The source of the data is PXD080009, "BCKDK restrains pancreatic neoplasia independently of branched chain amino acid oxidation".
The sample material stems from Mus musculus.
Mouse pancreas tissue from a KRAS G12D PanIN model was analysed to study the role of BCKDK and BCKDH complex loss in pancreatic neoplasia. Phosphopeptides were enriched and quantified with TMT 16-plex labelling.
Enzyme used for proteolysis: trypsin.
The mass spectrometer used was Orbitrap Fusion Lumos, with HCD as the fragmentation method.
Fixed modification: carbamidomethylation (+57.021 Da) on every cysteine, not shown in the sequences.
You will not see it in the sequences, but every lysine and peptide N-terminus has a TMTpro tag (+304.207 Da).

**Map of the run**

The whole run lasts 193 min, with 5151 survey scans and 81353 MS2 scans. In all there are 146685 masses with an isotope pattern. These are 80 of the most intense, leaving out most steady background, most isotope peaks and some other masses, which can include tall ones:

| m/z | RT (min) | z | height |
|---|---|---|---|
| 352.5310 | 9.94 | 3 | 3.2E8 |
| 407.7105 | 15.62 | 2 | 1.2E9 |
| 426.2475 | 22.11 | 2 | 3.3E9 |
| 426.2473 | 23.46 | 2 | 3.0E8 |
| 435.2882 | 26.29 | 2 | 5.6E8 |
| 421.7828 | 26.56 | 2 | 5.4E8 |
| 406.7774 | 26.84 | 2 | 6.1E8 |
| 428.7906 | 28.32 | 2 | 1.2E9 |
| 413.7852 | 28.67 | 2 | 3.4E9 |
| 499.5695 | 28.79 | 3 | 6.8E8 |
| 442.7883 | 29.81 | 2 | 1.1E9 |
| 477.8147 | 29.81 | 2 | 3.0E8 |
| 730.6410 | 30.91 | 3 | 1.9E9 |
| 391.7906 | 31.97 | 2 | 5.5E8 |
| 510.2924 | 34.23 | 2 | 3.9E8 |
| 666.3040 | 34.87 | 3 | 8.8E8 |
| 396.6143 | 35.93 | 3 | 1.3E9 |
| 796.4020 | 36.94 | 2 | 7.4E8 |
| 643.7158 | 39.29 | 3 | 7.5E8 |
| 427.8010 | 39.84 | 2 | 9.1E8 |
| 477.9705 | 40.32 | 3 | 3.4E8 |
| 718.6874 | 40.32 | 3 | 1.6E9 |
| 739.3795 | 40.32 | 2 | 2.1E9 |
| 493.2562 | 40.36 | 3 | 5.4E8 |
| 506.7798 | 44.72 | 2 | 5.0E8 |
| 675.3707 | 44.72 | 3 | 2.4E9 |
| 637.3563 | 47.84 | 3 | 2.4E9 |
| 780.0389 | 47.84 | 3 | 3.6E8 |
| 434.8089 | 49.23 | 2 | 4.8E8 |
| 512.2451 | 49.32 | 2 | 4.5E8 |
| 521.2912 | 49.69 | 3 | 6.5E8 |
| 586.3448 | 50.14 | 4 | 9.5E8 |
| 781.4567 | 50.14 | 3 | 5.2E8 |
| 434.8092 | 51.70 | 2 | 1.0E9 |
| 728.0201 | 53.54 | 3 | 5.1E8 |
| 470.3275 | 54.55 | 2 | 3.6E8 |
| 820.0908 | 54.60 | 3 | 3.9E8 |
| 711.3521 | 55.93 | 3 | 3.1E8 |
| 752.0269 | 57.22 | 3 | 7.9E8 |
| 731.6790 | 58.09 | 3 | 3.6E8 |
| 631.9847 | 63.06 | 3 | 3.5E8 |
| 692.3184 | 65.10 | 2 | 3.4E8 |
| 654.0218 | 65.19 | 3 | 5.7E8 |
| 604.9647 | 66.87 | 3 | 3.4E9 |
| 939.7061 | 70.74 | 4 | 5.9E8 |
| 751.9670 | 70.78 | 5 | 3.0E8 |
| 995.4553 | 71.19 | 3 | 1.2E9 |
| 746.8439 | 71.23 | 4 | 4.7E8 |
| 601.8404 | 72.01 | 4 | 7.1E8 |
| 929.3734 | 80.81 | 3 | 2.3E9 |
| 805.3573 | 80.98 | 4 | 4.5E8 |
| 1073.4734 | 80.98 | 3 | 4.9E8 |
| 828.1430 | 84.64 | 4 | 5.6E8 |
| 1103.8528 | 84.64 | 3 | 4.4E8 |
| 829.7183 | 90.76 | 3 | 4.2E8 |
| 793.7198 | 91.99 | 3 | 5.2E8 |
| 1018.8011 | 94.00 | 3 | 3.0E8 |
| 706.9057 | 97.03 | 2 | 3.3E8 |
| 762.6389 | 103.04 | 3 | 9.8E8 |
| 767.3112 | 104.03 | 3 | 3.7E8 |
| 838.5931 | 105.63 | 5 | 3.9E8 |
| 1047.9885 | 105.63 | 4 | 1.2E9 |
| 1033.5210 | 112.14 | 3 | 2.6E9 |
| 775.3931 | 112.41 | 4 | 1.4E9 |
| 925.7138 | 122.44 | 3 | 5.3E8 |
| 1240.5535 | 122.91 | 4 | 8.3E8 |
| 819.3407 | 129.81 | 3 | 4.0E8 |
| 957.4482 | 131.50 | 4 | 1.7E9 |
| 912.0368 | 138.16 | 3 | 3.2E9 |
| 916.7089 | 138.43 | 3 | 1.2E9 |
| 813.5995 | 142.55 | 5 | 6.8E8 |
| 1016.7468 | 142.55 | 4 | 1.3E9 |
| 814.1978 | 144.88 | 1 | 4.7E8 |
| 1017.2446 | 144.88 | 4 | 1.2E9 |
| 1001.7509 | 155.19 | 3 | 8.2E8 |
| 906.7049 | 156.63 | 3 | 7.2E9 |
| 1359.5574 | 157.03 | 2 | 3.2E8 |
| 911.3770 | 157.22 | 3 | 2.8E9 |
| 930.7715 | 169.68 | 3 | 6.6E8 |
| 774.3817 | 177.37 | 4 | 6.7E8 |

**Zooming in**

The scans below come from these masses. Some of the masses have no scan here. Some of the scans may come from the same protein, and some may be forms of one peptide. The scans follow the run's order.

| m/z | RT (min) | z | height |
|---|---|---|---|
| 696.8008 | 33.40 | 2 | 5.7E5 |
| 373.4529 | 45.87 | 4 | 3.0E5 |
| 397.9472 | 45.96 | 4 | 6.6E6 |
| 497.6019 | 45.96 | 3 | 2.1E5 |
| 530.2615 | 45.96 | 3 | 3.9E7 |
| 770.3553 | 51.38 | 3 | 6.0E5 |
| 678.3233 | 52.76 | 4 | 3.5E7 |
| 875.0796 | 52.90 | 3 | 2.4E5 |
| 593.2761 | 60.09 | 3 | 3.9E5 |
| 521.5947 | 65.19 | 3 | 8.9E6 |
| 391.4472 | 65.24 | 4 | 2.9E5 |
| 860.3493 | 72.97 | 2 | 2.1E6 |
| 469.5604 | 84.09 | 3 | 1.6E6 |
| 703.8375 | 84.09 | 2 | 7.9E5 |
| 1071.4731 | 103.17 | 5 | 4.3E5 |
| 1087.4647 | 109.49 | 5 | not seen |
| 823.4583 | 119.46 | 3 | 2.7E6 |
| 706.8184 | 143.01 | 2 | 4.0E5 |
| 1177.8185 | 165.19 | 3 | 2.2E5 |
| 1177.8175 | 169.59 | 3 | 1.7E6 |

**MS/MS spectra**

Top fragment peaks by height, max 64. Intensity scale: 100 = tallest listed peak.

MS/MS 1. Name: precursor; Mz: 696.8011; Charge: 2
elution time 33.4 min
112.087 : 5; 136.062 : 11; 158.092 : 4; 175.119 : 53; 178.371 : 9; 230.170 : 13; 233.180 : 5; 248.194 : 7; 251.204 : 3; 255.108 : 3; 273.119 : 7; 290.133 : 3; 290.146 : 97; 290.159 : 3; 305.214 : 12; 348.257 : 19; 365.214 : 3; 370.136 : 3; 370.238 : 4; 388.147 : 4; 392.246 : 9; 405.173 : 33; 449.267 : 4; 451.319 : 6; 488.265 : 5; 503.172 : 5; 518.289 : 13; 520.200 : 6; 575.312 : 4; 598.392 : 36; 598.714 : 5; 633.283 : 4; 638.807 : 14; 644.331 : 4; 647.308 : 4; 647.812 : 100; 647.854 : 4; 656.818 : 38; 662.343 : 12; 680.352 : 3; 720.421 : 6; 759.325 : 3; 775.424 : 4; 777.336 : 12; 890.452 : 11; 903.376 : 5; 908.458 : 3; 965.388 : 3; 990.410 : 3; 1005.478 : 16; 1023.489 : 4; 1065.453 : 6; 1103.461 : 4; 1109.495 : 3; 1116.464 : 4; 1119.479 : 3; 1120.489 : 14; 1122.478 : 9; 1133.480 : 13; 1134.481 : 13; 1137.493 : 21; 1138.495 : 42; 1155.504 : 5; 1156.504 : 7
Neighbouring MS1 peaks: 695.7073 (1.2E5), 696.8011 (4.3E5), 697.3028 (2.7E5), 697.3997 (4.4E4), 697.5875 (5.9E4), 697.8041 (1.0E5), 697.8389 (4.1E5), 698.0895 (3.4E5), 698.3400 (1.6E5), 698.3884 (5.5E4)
Shortlist: {"SGS(+79.97)GSIDDDR": "high, 99%"}
Source protein: GRB10-interacting GYF protein 2 (Gigyf2, Q6Y7W8)
Labelled peaks: y1 at 175.119, y2 at 290.146, y3 at 405.173, y4 at 520.200, y5 at 633.283, y7 at 777.336, b1 at 392.246, b2 at 449.267, b8 at 1103.461, y1-NH3 at 158.092, y2-NH3 at 273.119, y3-NH3 at 388.147, y4-NH3 at 503.172, y7-H2O at 759.325, y9-H3PO4 at 903.376, b3-H3PO4 at 518.289, b4-H3PO4 at 575.312, b5-H3PO4 at 662.343, b6-H3PO4 at 775.424, b7-H3PO4 at 890.452, b8-H3PO4 at 1005.478, parent-H3PO4++ at 647.812, imm(R-NH3) at 112.087, whole tag at 305.214

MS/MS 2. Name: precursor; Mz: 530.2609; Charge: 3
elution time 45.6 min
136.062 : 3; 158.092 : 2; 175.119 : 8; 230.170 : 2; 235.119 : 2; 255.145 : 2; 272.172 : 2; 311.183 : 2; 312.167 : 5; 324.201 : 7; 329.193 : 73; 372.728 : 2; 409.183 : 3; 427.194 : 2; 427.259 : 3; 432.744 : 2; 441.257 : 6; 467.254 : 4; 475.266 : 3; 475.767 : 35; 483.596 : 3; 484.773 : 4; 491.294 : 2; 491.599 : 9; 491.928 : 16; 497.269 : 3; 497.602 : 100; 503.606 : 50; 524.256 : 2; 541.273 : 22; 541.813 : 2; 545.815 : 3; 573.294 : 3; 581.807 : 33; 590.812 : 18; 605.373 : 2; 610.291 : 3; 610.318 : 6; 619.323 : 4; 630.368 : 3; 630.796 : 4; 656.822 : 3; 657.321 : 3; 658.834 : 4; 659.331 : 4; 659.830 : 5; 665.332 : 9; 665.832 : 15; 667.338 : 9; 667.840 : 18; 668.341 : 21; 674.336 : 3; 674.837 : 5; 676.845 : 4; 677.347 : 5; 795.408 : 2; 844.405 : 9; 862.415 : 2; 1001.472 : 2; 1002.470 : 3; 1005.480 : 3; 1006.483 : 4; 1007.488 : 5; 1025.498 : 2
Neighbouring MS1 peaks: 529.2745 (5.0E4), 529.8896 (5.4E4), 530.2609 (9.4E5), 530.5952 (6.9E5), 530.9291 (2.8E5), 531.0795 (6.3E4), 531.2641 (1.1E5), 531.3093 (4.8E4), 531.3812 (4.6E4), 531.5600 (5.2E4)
Shortlist: {"WRPHS(+79.97)PDGPR": "high, 99%"}
Source protein: GRB10-interacting GYF protein 2 (Gigyf2, Q6Y7W8)
Labelled peaks: y1 at 175.119, y2 at 272.172, y3 at 329.193, y5 at 541.273, b1 at 491.294, b2++ at 324.201, b3++ at 372.728, b4++ at 441.257, b7++ at 630.796, y1-NH3 at 158.092, y2-NH3 at 255.145, y3-H2O at 311.183, y3-NH3 at 312.167, y4-NH3 at 427.194, y6-H3PO4 at 610.291, y8-H3PO4 at 844.405, b2-NH3 at 630.368, b4-NH3++ at 432.744, b5-H3PO4++ at 475.767, b7-H3PO4++ at 581.807, b8-H3PO4++ at 610.318, parent-H3PO4+++ at 497.602, parent-H2O+++ at 524.256, PH internal at 235.119

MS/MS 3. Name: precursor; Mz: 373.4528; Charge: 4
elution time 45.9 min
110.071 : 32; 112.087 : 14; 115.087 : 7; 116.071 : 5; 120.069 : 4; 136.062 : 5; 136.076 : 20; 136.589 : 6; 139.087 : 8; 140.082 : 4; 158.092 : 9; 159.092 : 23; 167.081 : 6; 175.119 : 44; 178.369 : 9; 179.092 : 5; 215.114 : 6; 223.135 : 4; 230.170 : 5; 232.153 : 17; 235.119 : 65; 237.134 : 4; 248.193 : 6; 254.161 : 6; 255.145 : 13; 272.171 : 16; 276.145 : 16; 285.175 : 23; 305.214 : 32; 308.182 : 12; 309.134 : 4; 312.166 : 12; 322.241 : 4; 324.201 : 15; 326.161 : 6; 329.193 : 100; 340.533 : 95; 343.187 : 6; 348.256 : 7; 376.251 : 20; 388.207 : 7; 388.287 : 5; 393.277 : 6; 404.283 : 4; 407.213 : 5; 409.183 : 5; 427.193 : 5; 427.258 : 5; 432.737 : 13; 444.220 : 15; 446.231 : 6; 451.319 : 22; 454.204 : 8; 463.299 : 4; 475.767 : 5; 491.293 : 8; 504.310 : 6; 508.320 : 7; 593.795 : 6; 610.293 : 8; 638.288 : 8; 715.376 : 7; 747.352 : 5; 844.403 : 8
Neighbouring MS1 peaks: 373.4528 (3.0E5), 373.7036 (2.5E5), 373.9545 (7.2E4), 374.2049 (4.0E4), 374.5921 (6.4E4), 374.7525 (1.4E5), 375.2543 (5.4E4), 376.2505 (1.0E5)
Compared with scan 2, the neutral mass is about 97.98 Da lighter. Recurring here: scan 2's b1, b2++, y1, y2 and y3.
Shortlist: {"WRPHS(-18.01)PDGPR": "fairly high, 90%"}
Source protein: GRB10-interacting GYF protein 2 (Gigyf2, Q6Y7W8)
Labelled peaks: y1 at 175.119, y2 at 272.171, y2++ at 136.589, y3 at 329.193, y4 at 444.220, y6 at 610.293, y7 at 747.352, y8 at 844.403, b1 at 491.293, b2++ at 324.201, b5++ at 475.767, b7+++ at 388.207, b8+++ at 407.213, y1-NH3 at 158.092, y2-H2O at 254.161, y2-NH3 at 255.145, y3-NH3 at 312.166, y4-NH3 at 427.193, a1 at 463.299, S(-18.01)P-CO internal at 139.087, S(-18.01)P internal at 167.081, PH internal at 235.119, imm(H) at 110.071, imm(R-NH3) at 112.087, imm(W) at 159.092, whole tag at 305.214

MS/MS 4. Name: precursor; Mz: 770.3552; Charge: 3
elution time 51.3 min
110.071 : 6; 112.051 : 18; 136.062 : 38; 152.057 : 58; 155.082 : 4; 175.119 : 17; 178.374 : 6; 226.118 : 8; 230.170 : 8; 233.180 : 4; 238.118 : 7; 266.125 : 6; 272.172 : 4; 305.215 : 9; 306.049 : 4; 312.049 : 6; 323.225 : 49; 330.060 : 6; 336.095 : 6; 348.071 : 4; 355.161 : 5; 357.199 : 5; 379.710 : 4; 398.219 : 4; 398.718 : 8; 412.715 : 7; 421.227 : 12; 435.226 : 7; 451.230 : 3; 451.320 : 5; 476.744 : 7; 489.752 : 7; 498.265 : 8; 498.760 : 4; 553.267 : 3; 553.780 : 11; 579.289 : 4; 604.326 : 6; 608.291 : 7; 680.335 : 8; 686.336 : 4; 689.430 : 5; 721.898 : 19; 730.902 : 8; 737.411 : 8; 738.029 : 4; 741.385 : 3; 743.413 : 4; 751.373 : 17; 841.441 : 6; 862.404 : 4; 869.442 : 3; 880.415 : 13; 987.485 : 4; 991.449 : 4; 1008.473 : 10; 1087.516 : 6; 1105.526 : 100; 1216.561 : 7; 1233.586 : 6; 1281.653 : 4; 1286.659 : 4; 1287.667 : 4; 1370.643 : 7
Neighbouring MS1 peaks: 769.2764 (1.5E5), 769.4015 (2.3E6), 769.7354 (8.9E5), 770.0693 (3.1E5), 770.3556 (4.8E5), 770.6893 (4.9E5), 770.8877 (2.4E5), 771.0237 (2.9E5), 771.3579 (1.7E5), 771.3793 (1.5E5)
Shortlist: {"PGT(+79.97)PSDHQPQEATQFER": "low, 55%", "PGTPS(+79.97)DHQPQEATQFER": "low, 45%"}
Source protein: GRB10-interacting GYF protein 2 (Gigyf2, Q6Y7W8)
Labelled peaks, taking the likeliest candidate: y1 at 175.119, y3 at 451.230, y3++ at 226.118, y4 at 579.289, y5 at 680.335, y6 at 751.373, y7 at 880.415, y8 at 1008.473, y9 at 1105.526, y9++ at 553.267, y10 at 1233.586, y11 at 1370.643, y7-H2O at 862.404, y8-NH3 at 991.449, y9-H2O at 1087.516, y10-NH3 at 1216.561, y10-H2O++ at 608.291, b6-H3PO4 at 841.441, b7-H3PO4++ at 489.752, b8-H3PO4++ at 553.780, GT(+79.97)P internal at 336.095, PQE internal at 355.161, imm(H) at 110.071, whole tag at 305.215

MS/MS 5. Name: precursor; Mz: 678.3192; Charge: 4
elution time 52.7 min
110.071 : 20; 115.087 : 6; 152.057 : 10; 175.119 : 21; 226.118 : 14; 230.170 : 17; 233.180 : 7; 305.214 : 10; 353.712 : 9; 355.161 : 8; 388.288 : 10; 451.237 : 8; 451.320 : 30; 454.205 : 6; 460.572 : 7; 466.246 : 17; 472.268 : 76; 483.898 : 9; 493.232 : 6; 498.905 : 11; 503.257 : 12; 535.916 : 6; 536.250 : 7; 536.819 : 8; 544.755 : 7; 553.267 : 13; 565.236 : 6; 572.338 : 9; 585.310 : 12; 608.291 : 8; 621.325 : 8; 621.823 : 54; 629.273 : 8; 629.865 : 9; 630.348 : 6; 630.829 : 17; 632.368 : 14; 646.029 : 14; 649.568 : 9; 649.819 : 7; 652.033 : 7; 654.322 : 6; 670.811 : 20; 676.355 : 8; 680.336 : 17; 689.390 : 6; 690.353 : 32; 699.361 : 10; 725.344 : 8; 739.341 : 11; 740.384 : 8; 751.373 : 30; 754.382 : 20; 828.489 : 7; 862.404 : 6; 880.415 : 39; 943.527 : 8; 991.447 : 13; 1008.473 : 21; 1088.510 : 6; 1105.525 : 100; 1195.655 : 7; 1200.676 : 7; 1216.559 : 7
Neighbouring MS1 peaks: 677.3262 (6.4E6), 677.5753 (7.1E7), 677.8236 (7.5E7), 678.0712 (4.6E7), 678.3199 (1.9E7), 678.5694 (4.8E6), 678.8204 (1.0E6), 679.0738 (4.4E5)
Shortlist: {"SSARPGT(+79.97)PSDHQPQEATQFER": "fairly high, 95%"}
Source protein: GRB10-interacting GYF protein 2 (Gigyf2, Q6Y7W8)
Labelled peaks: y1 at 175.119, y3++ at 226.118, y5 at 680.336, y6 at 751.373, y7 at 880.415, y8 at 1008.473, y9 at 1105.525, y9++ at 553.267, b4++ at 353.712, b10++ at 670.811, b11++ at 739.341, b11+++ at 493.232, b12+++ at 535.916, y7-H2O at 862.404, y8-NH3 at 991.447, y9-NH3++ at 544.755, y10-NH3 at 1216.559, y10-H2O++ at 608.291, b4-NH3 at 689.390, b7-H3PO4 at 943.527, b7-H3PO4++ at 472.268, b10-H3PO4++ at 621.823, b11-H3PO4++ at 690.353, b12-H3PO4++ at 754.382, PQE internal at 355.161, PSDHQ internal at 565.236, imm(H) at 110.071, whole tag at 305.214, b12+++ iso1 at 536.250

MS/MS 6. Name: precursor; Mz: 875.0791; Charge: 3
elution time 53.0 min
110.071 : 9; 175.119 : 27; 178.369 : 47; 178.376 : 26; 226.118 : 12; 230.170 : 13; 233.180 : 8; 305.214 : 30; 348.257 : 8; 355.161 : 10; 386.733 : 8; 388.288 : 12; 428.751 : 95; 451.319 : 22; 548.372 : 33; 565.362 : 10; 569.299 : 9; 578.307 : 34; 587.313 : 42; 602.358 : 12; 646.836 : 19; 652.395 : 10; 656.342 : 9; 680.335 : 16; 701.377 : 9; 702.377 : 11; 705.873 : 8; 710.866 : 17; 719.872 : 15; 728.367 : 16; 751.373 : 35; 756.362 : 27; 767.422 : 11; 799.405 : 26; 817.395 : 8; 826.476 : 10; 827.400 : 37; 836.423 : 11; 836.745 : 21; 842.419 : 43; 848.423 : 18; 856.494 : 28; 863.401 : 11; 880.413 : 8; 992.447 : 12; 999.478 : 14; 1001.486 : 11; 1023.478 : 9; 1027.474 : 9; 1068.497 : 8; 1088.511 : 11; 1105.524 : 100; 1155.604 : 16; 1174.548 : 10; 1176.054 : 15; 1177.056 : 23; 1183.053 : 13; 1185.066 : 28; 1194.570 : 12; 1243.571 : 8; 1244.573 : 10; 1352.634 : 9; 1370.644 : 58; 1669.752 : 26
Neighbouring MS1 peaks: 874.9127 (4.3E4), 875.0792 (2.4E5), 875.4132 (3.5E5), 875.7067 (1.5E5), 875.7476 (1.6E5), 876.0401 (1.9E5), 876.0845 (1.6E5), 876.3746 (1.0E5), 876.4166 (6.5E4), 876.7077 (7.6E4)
Relative to scan 5, the neutral mass is about 87.03 Da lighter. Recurring here: scan 5's y1, y3++, y5, y6, y7 and y9.
Shortlist: {"SARPGT(+79.97)PSDHQPQEATQFER": "fairly high, 90%"}
Source protein: GRB10-interacting GYF protein 2 (Gigyf2, Q6Y7W8)
Labelled peaks: y1 at 175.119, y3++ at 226.118, y5 at 680.335, y6 at 751.373, y7 at 880.413, y9 at 1105.524, y11 at 1370.644, y14 at 1669.752, y11-H2O at 1352.634, b3-NH3 at 602.358, b6-H3PO4 at 856.494, b6-H3PO4++ at 428.751, b9-H3PO4 at 1155.604, b9-H3PO4++ at 578.307, b10-H3PO4++ at 646.836, b11-H3PO4++ at 710.866, parent-H3PO4+++ at 842.419, PQE internal at 355.161, imm(H) at 110.071, whole tag at 305.214

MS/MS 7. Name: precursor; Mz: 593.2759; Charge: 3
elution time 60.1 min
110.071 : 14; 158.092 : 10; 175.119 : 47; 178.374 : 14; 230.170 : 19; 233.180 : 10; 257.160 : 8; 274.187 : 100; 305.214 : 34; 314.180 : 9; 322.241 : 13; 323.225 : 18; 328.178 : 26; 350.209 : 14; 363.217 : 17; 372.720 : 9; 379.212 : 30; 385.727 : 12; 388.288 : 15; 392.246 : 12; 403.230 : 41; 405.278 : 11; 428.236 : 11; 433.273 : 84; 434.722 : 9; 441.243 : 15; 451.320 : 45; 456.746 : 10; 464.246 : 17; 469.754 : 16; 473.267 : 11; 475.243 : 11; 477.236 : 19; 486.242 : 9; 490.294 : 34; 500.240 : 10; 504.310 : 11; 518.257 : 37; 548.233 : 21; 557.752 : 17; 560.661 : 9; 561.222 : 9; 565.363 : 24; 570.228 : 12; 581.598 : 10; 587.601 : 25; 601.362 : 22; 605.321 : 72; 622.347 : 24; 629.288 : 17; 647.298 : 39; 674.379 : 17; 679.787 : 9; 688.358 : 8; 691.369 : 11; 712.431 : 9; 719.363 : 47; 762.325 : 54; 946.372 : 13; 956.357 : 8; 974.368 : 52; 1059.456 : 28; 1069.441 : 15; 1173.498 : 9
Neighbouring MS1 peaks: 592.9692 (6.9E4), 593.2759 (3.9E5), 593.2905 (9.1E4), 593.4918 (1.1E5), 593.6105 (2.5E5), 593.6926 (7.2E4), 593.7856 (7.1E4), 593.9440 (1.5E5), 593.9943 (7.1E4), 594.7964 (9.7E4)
Shortlist: {"QGDNIS(-18.01)DDEDEVR": "medium, 80%", "QGDNISD(-18.01)DEDEVR": "very low, 10%"}
Source protein: Syntaxin-4 (Stx4, P70452)
Labelled peaks, taking the likeliest candidate: y1 at 175.119, y2 at 274.187, y3 at 403.230, y4 at 518.257, y5 at 647.298, y6 at 762.325, y8 at 946.372, y9 at 1059.456, y10 at 1173.498, b1 at 433.273, b2 at 490.294, b3 at 605.321, b4 at 719.363, y1-NH3 at 158.092, y2-NH3 at 257.160, y5-H2O at 629.288, b2-NH3 at 473.267, a1 at 405.278, a4 at 691.369, parent-NH3+++ at 587.601, whole tag at 305.214

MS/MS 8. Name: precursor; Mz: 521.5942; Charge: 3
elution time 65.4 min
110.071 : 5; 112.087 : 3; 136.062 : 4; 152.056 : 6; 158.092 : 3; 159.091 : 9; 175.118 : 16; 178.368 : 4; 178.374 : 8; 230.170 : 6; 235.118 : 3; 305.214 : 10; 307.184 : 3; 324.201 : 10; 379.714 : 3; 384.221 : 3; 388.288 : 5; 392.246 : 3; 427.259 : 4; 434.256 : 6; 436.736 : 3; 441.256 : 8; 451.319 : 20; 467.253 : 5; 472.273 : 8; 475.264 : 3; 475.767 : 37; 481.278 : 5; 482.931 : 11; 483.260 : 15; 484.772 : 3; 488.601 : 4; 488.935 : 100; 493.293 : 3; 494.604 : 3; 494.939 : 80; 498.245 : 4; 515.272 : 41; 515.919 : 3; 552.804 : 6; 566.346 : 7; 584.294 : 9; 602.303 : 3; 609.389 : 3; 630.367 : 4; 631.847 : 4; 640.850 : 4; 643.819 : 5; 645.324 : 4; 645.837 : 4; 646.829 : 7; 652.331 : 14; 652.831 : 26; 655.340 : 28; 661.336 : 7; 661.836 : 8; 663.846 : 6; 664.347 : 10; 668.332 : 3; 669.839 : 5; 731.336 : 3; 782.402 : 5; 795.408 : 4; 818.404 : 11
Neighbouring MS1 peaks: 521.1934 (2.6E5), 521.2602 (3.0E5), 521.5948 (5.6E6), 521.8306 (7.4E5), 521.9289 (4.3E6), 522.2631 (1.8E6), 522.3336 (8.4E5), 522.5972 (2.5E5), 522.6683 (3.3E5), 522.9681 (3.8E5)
Shortlist: {"WRPHS(+79.97)PGWR": "high, 99%"}
Source protein: a variant or close relative of GRB10-interacting GYF protein 2 (Gigyf2, Q6Y7W8)
Labelled peaks: y1 at 175.118, y4 at 515.272, b2++ at 324.201, b4++ at 441.256, y1-NH3 at 158.092, y4-NH3 at 498.245, y5-H3PO4 at 584.294, y7-H3PO4 at 818.404, b2-NH3 at 630.367, b5-H3PO4++ at 475.767, b7-H3PO4++ at 552.804, b8-H3PO4++ at 645.837, parent-H3PO4+++ at 488.935, parent-NH3+++ at 515.919, PH internal at 235.118, imm(H) at 110.071, imm(R-NH3) at 112.087, imm(W) at 159.091, whole tag at 305.214

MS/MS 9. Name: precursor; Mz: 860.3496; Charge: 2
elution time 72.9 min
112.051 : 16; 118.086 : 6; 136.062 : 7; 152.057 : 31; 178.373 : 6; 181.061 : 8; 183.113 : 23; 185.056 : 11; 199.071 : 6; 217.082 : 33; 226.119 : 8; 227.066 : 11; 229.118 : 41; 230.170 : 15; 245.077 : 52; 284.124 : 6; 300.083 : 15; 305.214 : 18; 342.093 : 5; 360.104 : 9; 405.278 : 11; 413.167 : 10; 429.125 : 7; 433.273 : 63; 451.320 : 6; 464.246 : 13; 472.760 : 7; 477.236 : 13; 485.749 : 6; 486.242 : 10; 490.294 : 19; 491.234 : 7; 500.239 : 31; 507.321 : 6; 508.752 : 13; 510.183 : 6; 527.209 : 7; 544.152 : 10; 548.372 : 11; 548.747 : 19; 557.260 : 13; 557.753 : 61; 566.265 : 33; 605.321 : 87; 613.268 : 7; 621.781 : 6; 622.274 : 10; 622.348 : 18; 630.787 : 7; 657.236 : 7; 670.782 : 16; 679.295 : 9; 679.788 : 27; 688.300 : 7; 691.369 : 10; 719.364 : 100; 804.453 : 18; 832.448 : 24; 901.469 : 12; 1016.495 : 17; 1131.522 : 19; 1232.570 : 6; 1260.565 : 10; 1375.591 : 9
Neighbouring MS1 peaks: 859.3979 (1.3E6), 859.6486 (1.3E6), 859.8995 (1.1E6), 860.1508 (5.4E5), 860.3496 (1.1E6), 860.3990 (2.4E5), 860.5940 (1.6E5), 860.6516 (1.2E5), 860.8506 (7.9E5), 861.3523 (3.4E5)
Shortlist: {"QGDNIS(+79.97)DDEDEV": "high, 99%"}
Source protein: Syntaxin-4 (Stx4, P70452)
Labelled peaks: y1 at 118.086, b1 at 433.273, b2 at 490.294, b3 at 605.321, b4 at 719.364, b5 at 832.448, y2-H2O at 229.118, b6-H3PO4 at 901.469, b7-H3PO4 at 1016.495, b8-H3PO4 at 1131.522, b9-H3PO4 at 1260.565, b10-H3PO4 at 1375.591, a1 at 405.278, a4 at 691.369, a5 at 804.453, DDE-H2O internal at 342.093, DDE internal at 360.104, whole tag at 305.214

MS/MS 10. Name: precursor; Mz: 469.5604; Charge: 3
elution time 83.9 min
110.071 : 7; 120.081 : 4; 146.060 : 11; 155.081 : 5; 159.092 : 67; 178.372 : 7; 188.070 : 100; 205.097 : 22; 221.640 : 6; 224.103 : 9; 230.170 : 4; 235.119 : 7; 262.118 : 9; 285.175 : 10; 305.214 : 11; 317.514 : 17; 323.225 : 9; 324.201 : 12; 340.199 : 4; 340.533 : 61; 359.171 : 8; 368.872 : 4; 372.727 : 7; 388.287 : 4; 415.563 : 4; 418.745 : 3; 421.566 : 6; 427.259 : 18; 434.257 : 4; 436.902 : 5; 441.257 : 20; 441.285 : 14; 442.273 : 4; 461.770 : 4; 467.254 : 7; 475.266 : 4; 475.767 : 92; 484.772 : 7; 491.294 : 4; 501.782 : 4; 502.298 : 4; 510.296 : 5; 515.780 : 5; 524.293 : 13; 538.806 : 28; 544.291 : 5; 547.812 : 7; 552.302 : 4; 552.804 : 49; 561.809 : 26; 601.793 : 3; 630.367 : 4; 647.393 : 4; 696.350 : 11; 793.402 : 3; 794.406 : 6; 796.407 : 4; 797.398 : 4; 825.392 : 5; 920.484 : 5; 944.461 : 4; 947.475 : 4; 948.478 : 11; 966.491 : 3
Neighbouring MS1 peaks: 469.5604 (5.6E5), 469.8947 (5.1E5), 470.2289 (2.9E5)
Compared with scan 8, this peptide measures about 156.10 Da lighter. Shared peaks include that scan's b2++ and b4++. Moved by the same mass: that scan's y4 to 359.171 (y3 here).
Shortlist: {"WRPHS(+79.97)PGW": "high, 99%"}
Source protein: a variant or close relative of GRB10-interacting GYF protein 2 (Gigyf2, Q6Y7W8)
Labelled peaks: y1 at 205.097, y2 at 262.118, y3 at 359.171, b1 at 491.294, b2 at 647.393, b2++ at 324.201, b3++ at 372.727, b4++ at 441.257, b7++ at 601.793, b2-NH3 at 630.367, b5-H3PO4++ at 475.767, b6-H3PO4++ at 524.293, b7-H3PO4++ at 552.804, parent-H3PO4+++ at 436.902, imm(H) at 110.071, imm(W) at 159.092, whole tag at 305.214

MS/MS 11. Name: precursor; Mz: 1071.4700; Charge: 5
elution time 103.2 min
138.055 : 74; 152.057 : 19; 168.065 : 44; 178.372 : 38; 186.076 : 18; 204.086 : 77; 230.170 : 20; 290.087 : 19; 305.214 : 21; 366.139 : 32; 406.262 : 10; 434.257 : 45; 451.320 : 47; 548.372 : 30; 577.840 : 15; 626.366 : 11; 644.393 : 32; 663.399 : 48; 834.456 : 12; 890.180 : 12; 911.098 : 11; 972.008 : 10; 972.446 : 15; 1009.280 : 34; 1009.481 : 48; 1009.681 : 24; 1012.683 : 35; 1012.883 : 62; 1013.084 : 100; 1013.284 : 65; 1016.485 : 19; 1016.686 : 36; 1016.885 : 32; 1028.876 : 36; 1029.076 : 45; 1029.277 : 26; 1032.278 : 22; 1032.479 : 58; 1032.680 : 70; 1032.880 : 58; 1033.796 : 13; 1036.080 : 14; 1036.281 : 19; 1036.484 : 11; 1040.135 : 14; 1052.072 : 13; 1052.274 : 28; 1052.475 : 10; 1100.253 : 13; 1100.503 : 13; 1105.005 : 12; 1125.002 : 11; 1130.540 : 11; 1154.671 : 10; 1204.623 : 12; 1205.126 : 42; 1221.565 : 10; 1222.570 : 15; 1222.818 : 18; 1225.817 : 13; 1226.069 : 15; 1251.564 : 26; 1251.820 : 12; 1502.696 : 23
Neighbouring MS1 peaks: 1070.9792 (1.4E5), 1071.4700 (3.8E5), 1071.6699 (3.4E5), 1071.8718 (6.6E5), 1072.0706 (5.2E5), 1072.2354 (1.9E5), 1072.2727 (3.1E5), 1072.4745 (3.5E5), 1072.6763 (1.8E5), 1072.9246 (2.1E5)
Shortlist: {"EPIPEEQEMDFRPVEEGEERS(+79.97)DS(+79.97)DS(+79.97)SHNEEAKEPDK": "very low, 20%", "EPIPEEQEMDFRPVEEGEERS(+79.97)DS(+79.97)DSS(+79.97)HNEEAKEPDK": "very low, 20%", "EPIPEEQEMDFRPVEEGEERSDS(+79.97)DS(+79.97)S(+79.97)HNEEAKEPDK": "very low, 20%", "EPIPEEQEMDFRPVEEGEERS(+79.97)DSDS(+79.97)S(+79.97)HNEEAKEPDK": "very low, 20%"}
Source protein: GRB10-interacting GYF protein 2 (Gigyf2, Q6Y7W8)
Labelled peaks, taking the likeliest candidate: y1 at 451.320, y3 at 663.399, y9++ at 834.456, y19+++ at 1013.084, b1 at 434.257, b3 at 644.393, b10 at 1502.696, b16++ at 1130.540, b20+++ at 911.098, a1 at 406.262, whole tag at 305.214

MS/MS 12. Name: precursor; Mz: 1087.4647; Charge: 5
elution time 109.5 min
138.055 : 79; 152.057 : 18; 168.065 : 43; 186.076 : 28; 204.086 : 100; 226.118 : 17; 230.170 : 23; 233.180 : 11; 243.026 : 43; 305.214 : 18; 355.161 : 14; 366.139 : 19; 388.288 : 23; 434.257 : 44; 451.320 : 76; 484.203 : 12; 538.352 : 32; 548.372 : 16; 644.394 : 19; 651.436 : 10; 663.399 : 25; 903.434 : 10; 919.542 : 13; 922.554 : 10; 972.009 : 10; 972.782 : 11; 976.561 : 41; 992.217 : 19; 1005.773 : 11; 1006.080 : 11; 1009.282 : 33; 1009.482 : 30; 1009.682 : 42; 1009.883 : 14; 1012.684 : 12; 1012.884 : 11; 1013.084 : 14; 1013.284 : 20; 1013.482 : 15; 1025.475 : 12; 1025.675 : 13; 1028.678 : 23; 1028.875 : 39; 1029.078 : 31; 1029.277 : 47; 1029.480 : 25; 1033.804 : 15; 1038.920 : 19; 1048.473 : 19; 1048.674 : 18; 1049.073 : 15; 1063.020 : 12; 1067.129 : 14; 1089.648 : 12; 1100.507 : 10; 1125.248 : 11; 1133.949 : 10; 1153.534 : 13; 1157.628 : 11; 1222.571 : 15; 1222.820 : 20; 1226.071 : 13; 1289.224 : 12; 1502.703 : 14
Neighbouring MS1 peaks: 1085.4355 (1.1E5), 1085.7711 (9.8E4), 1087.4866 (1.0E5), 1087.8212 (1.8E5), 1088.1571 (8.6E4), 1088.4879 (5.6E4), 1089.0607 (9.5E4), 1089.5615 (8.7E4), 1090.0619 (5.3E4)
Shortlist: {"EPIPEEQEMDFRPVEEGEERS(+79.97)DS(+79.97)DS(+79.97)S(+79.97)HNEEAKEPDK": "low, 45%"}
Source protein: GRB10-interacting GYF protein 2 (Gigyf2, Q6Y7W8), if the peptide is right
Labelled peaks: y1 at 451.320, y3 at 663.399, b1 at 434.257, b3 at 644.394, b10 at 1502.703, b12++ at 903.434, whole tag at 305.214

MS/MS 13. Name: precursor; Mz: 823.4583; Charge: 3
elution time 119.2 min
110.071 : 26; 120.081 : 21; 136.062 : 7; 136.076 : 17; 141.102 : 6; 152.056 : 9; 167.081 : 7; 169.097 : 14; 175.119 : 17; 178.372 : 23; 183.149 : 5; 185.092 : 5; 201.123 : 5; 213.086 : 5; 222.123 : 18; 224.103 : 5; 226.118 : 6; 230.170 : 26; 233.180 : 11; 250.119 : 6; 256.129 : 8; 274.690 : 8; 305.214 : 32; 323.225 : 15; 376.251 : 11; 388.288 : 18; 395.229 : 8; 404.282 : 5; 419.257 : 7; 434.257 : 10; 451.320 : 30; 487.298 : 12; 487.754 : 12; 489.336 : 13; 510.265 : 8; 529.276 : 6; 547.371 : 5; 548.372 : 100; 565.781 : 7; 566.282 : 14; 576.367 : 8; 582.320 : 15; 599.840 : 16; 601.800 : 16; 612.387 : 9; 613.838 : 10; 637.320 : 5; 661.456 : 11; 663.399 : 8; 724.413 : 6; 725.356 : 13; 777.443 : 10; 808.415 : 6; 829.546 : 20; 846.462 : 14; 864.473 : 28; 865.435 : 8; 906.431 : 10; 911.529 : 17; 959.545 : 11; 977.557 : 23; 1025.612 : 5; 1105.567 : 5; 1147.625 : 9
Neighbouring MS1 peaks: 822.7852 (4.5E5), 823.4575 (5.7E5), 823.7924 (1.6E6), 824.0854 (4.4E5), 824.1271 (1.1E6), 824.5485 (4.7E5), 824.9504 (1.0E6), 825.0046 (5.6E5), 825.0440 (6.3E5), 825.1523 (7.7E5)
Shortlist: {"ALSSGGSITS(+79.97)PPLSPALPK": "medium, 80%", "ALSSGGSITSPPLS(+79.97)PALPK": "very low, 15%"}
Source protein: GRB10-interacting GYF protein 2 (Gigyf2, Q6Y7W8)
Labelled peaks, taking the likeliest candidate: y1 at 451.320, y2 at 548.372, y2++ at 274.690, y3 at 661.456, y5 at 829.546, y9++ at 612.387, y13++ at 846.462, b1 at 376.251, b2 at 489.336, b3 at 576.367, b4 at 663.399, b6 at 777.443, b7 at 864.473, b8 at 977.557, b8-H2O at 959.545, b10-H3PO4 at 1147.625, SPA internal at 256.129, PPLS internal at 395.229, whole tag at 305.214

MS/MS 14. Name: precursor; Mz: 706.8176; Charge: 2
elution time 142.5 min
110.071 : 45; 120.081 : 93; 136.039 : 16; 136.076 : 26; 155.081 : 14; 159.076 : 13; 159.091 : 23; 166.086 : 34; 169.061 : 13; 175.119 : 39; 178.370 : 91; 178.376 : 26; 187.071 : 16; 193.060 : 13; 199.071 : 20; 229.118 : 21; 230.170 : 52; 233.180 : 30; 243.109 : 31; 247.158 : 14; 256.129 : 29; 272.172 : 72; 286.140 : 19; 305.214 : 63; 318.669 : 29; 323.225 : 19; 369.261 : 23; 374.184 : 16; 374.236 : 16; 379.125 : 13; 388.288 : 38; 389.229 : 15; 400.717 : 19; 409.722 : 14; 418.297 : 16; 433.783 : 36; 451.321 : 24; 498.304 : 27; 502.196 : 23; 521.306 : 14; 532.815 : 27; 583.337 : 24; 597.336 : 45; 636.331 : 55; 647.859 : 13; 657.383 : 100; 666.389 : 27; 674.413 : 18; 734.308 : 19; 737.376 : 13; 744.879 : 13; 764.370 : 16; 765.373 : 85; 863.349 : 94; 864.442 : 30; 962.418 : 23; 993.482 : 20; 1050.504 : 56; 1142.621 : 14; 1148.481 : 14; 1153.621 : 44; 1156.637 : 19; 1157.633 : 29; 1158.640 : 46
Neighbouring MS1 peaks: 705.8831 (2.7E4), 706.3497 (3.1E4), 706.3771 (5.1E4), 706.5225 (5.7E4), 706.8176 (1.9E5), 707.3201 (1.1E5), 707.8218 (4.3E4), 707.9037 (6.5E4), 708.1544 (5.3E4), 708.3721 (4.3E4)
Shortlist: {"S(+79.97)FDEVEGVF": "high, 99%"}
Source protein: GRB10-interacting GYF protein 2 (Gigyf2, Q6Y7W8)
Labelled peaks: y1 at 166.086, b3 at 734.308, b4 at 863.349, b5 at 962.418, b7 at 1148.481, b2-H3PO4 at 521.306, b3-H3PO4 at 636.331, b4-H3PO4 at 765.373, b5-H3PO4 at 864.442, b6-H3PO4 at 993.482, b7-H3PO4 at 1050.504, VEG internal at 286.140, imm(F) at 120.081, whole tag at 305.214

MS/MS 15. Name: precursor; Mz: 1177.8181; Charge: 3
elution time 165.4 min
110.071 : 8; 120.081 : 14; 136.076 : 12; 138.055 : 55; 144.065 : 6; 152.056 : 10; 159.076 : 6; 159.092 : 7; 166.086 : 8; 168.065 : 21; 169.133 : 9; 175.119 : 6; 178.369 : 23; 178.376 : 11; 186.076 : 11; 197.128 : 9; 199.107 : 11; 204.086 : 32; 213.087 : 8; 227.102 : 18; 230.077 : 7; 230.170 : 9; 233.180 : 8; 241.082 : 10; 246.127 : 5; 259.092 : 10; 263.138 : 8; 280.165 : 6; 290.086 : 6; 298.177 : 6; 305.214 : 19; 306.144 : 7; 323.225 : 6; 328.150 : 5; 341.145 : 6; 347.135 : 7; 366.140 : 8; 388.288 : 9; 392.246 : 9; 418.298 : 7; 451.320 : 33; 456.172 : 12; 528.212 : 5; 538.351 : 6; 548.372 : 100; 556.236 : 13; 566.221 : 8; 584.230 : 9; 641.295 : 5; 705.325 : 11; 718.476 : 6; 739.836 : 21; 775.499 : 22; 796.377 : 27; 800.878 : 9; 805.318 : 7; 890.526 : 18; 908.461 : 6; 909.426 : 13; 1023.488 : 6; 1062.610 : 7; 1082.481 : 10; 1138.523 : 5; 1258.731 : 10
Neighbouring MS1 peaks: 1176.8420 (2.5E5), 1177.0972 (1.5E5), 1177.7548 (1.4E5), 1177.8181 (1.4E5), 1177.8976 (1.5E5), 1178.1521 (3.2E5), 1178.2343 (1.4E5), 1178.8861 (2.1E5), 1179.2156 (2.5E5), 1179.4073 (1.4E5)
Shortlist: {"SGSGSIDDDRDS(+79.97)LPEWCLEDAEEEMGTF": "fairly high, 90%"}
Source protein: GRB10-interacting GYF protein 2 (Gigyf2, Q6Y7W8)
Labelled peaks: y1 at 166.086, y5 at 584.230, b1 at 392.246, b7 at 908.461, b8 at 1023.488, b9 at 1138.523, b11++ at 705.325, y3-H2O at 306.144, y5-H2O at 566.221, b12-H3PO4++ at 739.836, b13-H3PO4++ at 796.377, b15-H3PO4++ at 909.426, b17-H3PO4++ at 1082.481, imm(F) at 120.081, imm(W) at 159.092, whole tag at 305.214

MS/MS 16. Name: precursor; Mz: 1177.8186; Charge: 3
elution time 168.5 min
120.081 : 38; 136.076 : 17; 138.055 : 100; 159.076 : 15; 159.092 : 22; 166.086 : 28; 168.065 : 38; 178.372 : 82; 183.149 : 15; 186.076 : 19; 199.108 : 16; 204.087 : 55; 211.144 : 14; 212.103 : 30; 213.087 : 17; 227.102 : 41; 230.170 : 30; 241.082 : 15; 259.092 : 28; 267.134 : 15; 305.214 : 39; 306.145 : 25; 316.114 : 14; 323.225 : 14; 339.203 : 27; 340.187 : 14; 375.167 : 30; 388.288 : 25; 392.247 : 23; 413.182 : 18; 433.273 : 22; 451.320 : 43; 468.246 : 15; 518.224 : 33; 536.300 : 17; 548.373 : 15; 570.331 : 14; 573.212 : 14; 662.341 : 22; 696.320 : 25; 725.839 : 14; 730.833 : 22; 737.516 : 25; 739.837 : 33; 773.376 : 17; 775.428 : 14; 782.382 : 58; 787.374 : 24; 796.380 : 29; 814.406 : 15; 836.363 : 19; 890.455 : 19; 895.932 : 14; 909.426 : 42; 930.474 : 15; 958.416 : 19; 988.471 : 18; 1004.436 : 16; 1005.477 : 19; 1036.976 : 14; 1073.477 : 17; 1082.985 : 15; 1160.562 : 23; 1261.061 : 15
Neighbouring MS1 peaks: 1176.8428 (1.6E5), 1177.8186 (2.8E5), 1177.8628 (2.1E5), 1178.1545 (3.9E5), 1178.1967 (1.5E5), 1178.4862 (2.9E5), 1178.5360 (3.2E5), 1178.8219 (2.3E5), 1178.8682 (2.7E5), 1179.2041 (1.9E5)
Shortlist: {"SGSGS(+79.97)IDDDRDSLPEWCLEDAEEEMGTF": "fairly high, 85%"}
Source protein: GRB10-interacting GYF protein 2 (Gigyf2, Q6Y7W8)
Labelled peaks: y1 at 166.086, y2 at 267.134, b1 at 392.247, b3 at 536.300, b15++ at 958.416, y3-H2O at 306.145, b5-H3PO4 at 662.341, b6-H3PO4 at 775.428, b7-H3PO4 at 890.455, b8-H3PO4 at 1005.477, b11-H3PO4++ at 696.320, b12-H3PO4++ at 739.837, b13-H3PO4++ at 796.380, b13-H2O++ at 836.363, b15-H3PO4++ at 909.426, b20-H3PO4++ at 1261.061, EDA internal at 316.114, LPE internal at 340.187, PEW internal at 413.182, PEWC internal at 573.212, imm(F) at 120.081, imm(W) at 159.092, whole tag at 305.214

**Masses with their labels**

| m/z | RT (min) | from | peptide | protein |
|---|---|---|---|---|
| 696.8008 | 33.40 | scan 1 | SGS(+79.97)GSIDDDR | Gigyf2 |
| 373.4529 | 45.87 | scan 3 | WRPHS(-18.01)PDGPR | Gigyf2 |
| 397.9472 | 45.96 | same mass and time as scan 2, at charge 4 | WRPHS(+79.97)PDGPR | Gigyf2 |
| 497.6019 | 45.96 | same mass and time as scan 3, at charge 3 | WRPHS(-18.01)PDGPR | Gigyf2 |
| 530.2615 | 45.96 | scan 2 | WRPHS(+79.97)PDGPR | Gigyf2 |
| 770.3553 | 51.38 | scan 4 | PGT(+79.97)PSDHQPQEATQFER (site uncertain) | Gigyf2 |
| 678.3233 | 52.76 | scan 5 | SSARPGT(+79.97)PSDHQPQEATQFER | Gigyf2 |
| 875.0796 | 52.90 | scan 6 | SARPGT(+79.97)PSDHQPQEATQFER | Gigyf2 |
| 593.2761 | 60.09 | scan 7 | QGDNIS(-18.01)DDEDEVR (site uncertain) | Stx4 |
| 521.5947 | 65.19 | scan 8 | WRPHS(+79.97)PGWR | a variant or close relative of Gigyf2 |
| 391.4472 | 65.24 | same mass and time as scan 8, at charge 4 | WRPHS(+79.97)PGWR | a variant or close relative of Gigyf2 |
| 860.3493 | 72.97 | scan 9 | QGDNIS(+79.97)DDEDEV | Stx4 |
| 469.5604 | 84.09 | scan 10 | WRPHS(+79.97)PGW | a variant or close relative of Gigyf2 |
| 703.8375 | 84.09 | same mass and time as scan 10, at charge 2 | WRPHS(+79.97)PGW | a variant or close relative of Gigyf2 |
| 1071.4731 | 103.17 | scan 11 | EPIPEEQEMDFRPVEEGEERS(+79.97)DS(+79.97)DS(+79.97)SHNEEAKEPDK (site uncertain) | Gigyf2 |
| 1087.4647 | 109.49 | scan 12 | EPIPEEQEMDFRPVEEGEERS(+79.97)DS(+79.97)DS(+79.97)S(+79.97)HNEEAKEPDK (only a guess) | Gigyf2, if the peptide is right |
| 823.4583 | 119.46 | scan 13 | ALSSGGSITS(+79.97)PPLSPALPK (site uncertain) | Gigyf2 |
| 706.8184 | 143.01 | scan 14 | S(+79.97)FDEVEGVF | Gigyf2 |
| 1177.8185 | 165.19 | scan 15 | SGSGSIDDDRDS(+79.97)LPEWCLEDAEEEMGTF | Gigyf2 |
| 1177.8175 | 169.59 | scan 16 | SGSGS(+79.97)IDDDRDSLPEWCLEDAEEEMGTF | Gigyf2 |

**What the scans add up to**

- Scans 1, 2, 3, 4, 5, 6, 8, 10, 11, 13, 14, 15 and 16: 11 peptides of GRB10-interacting GYF protein 2 (Gigyf2, Q6Y7W8) or of its close relatives. Scan 12 may belong here too.
- Scans 7 and 9: 2 peptides of Syntaxin-4 (Stx4, P70452). These scans cover residues 10-22 of its 298 residues.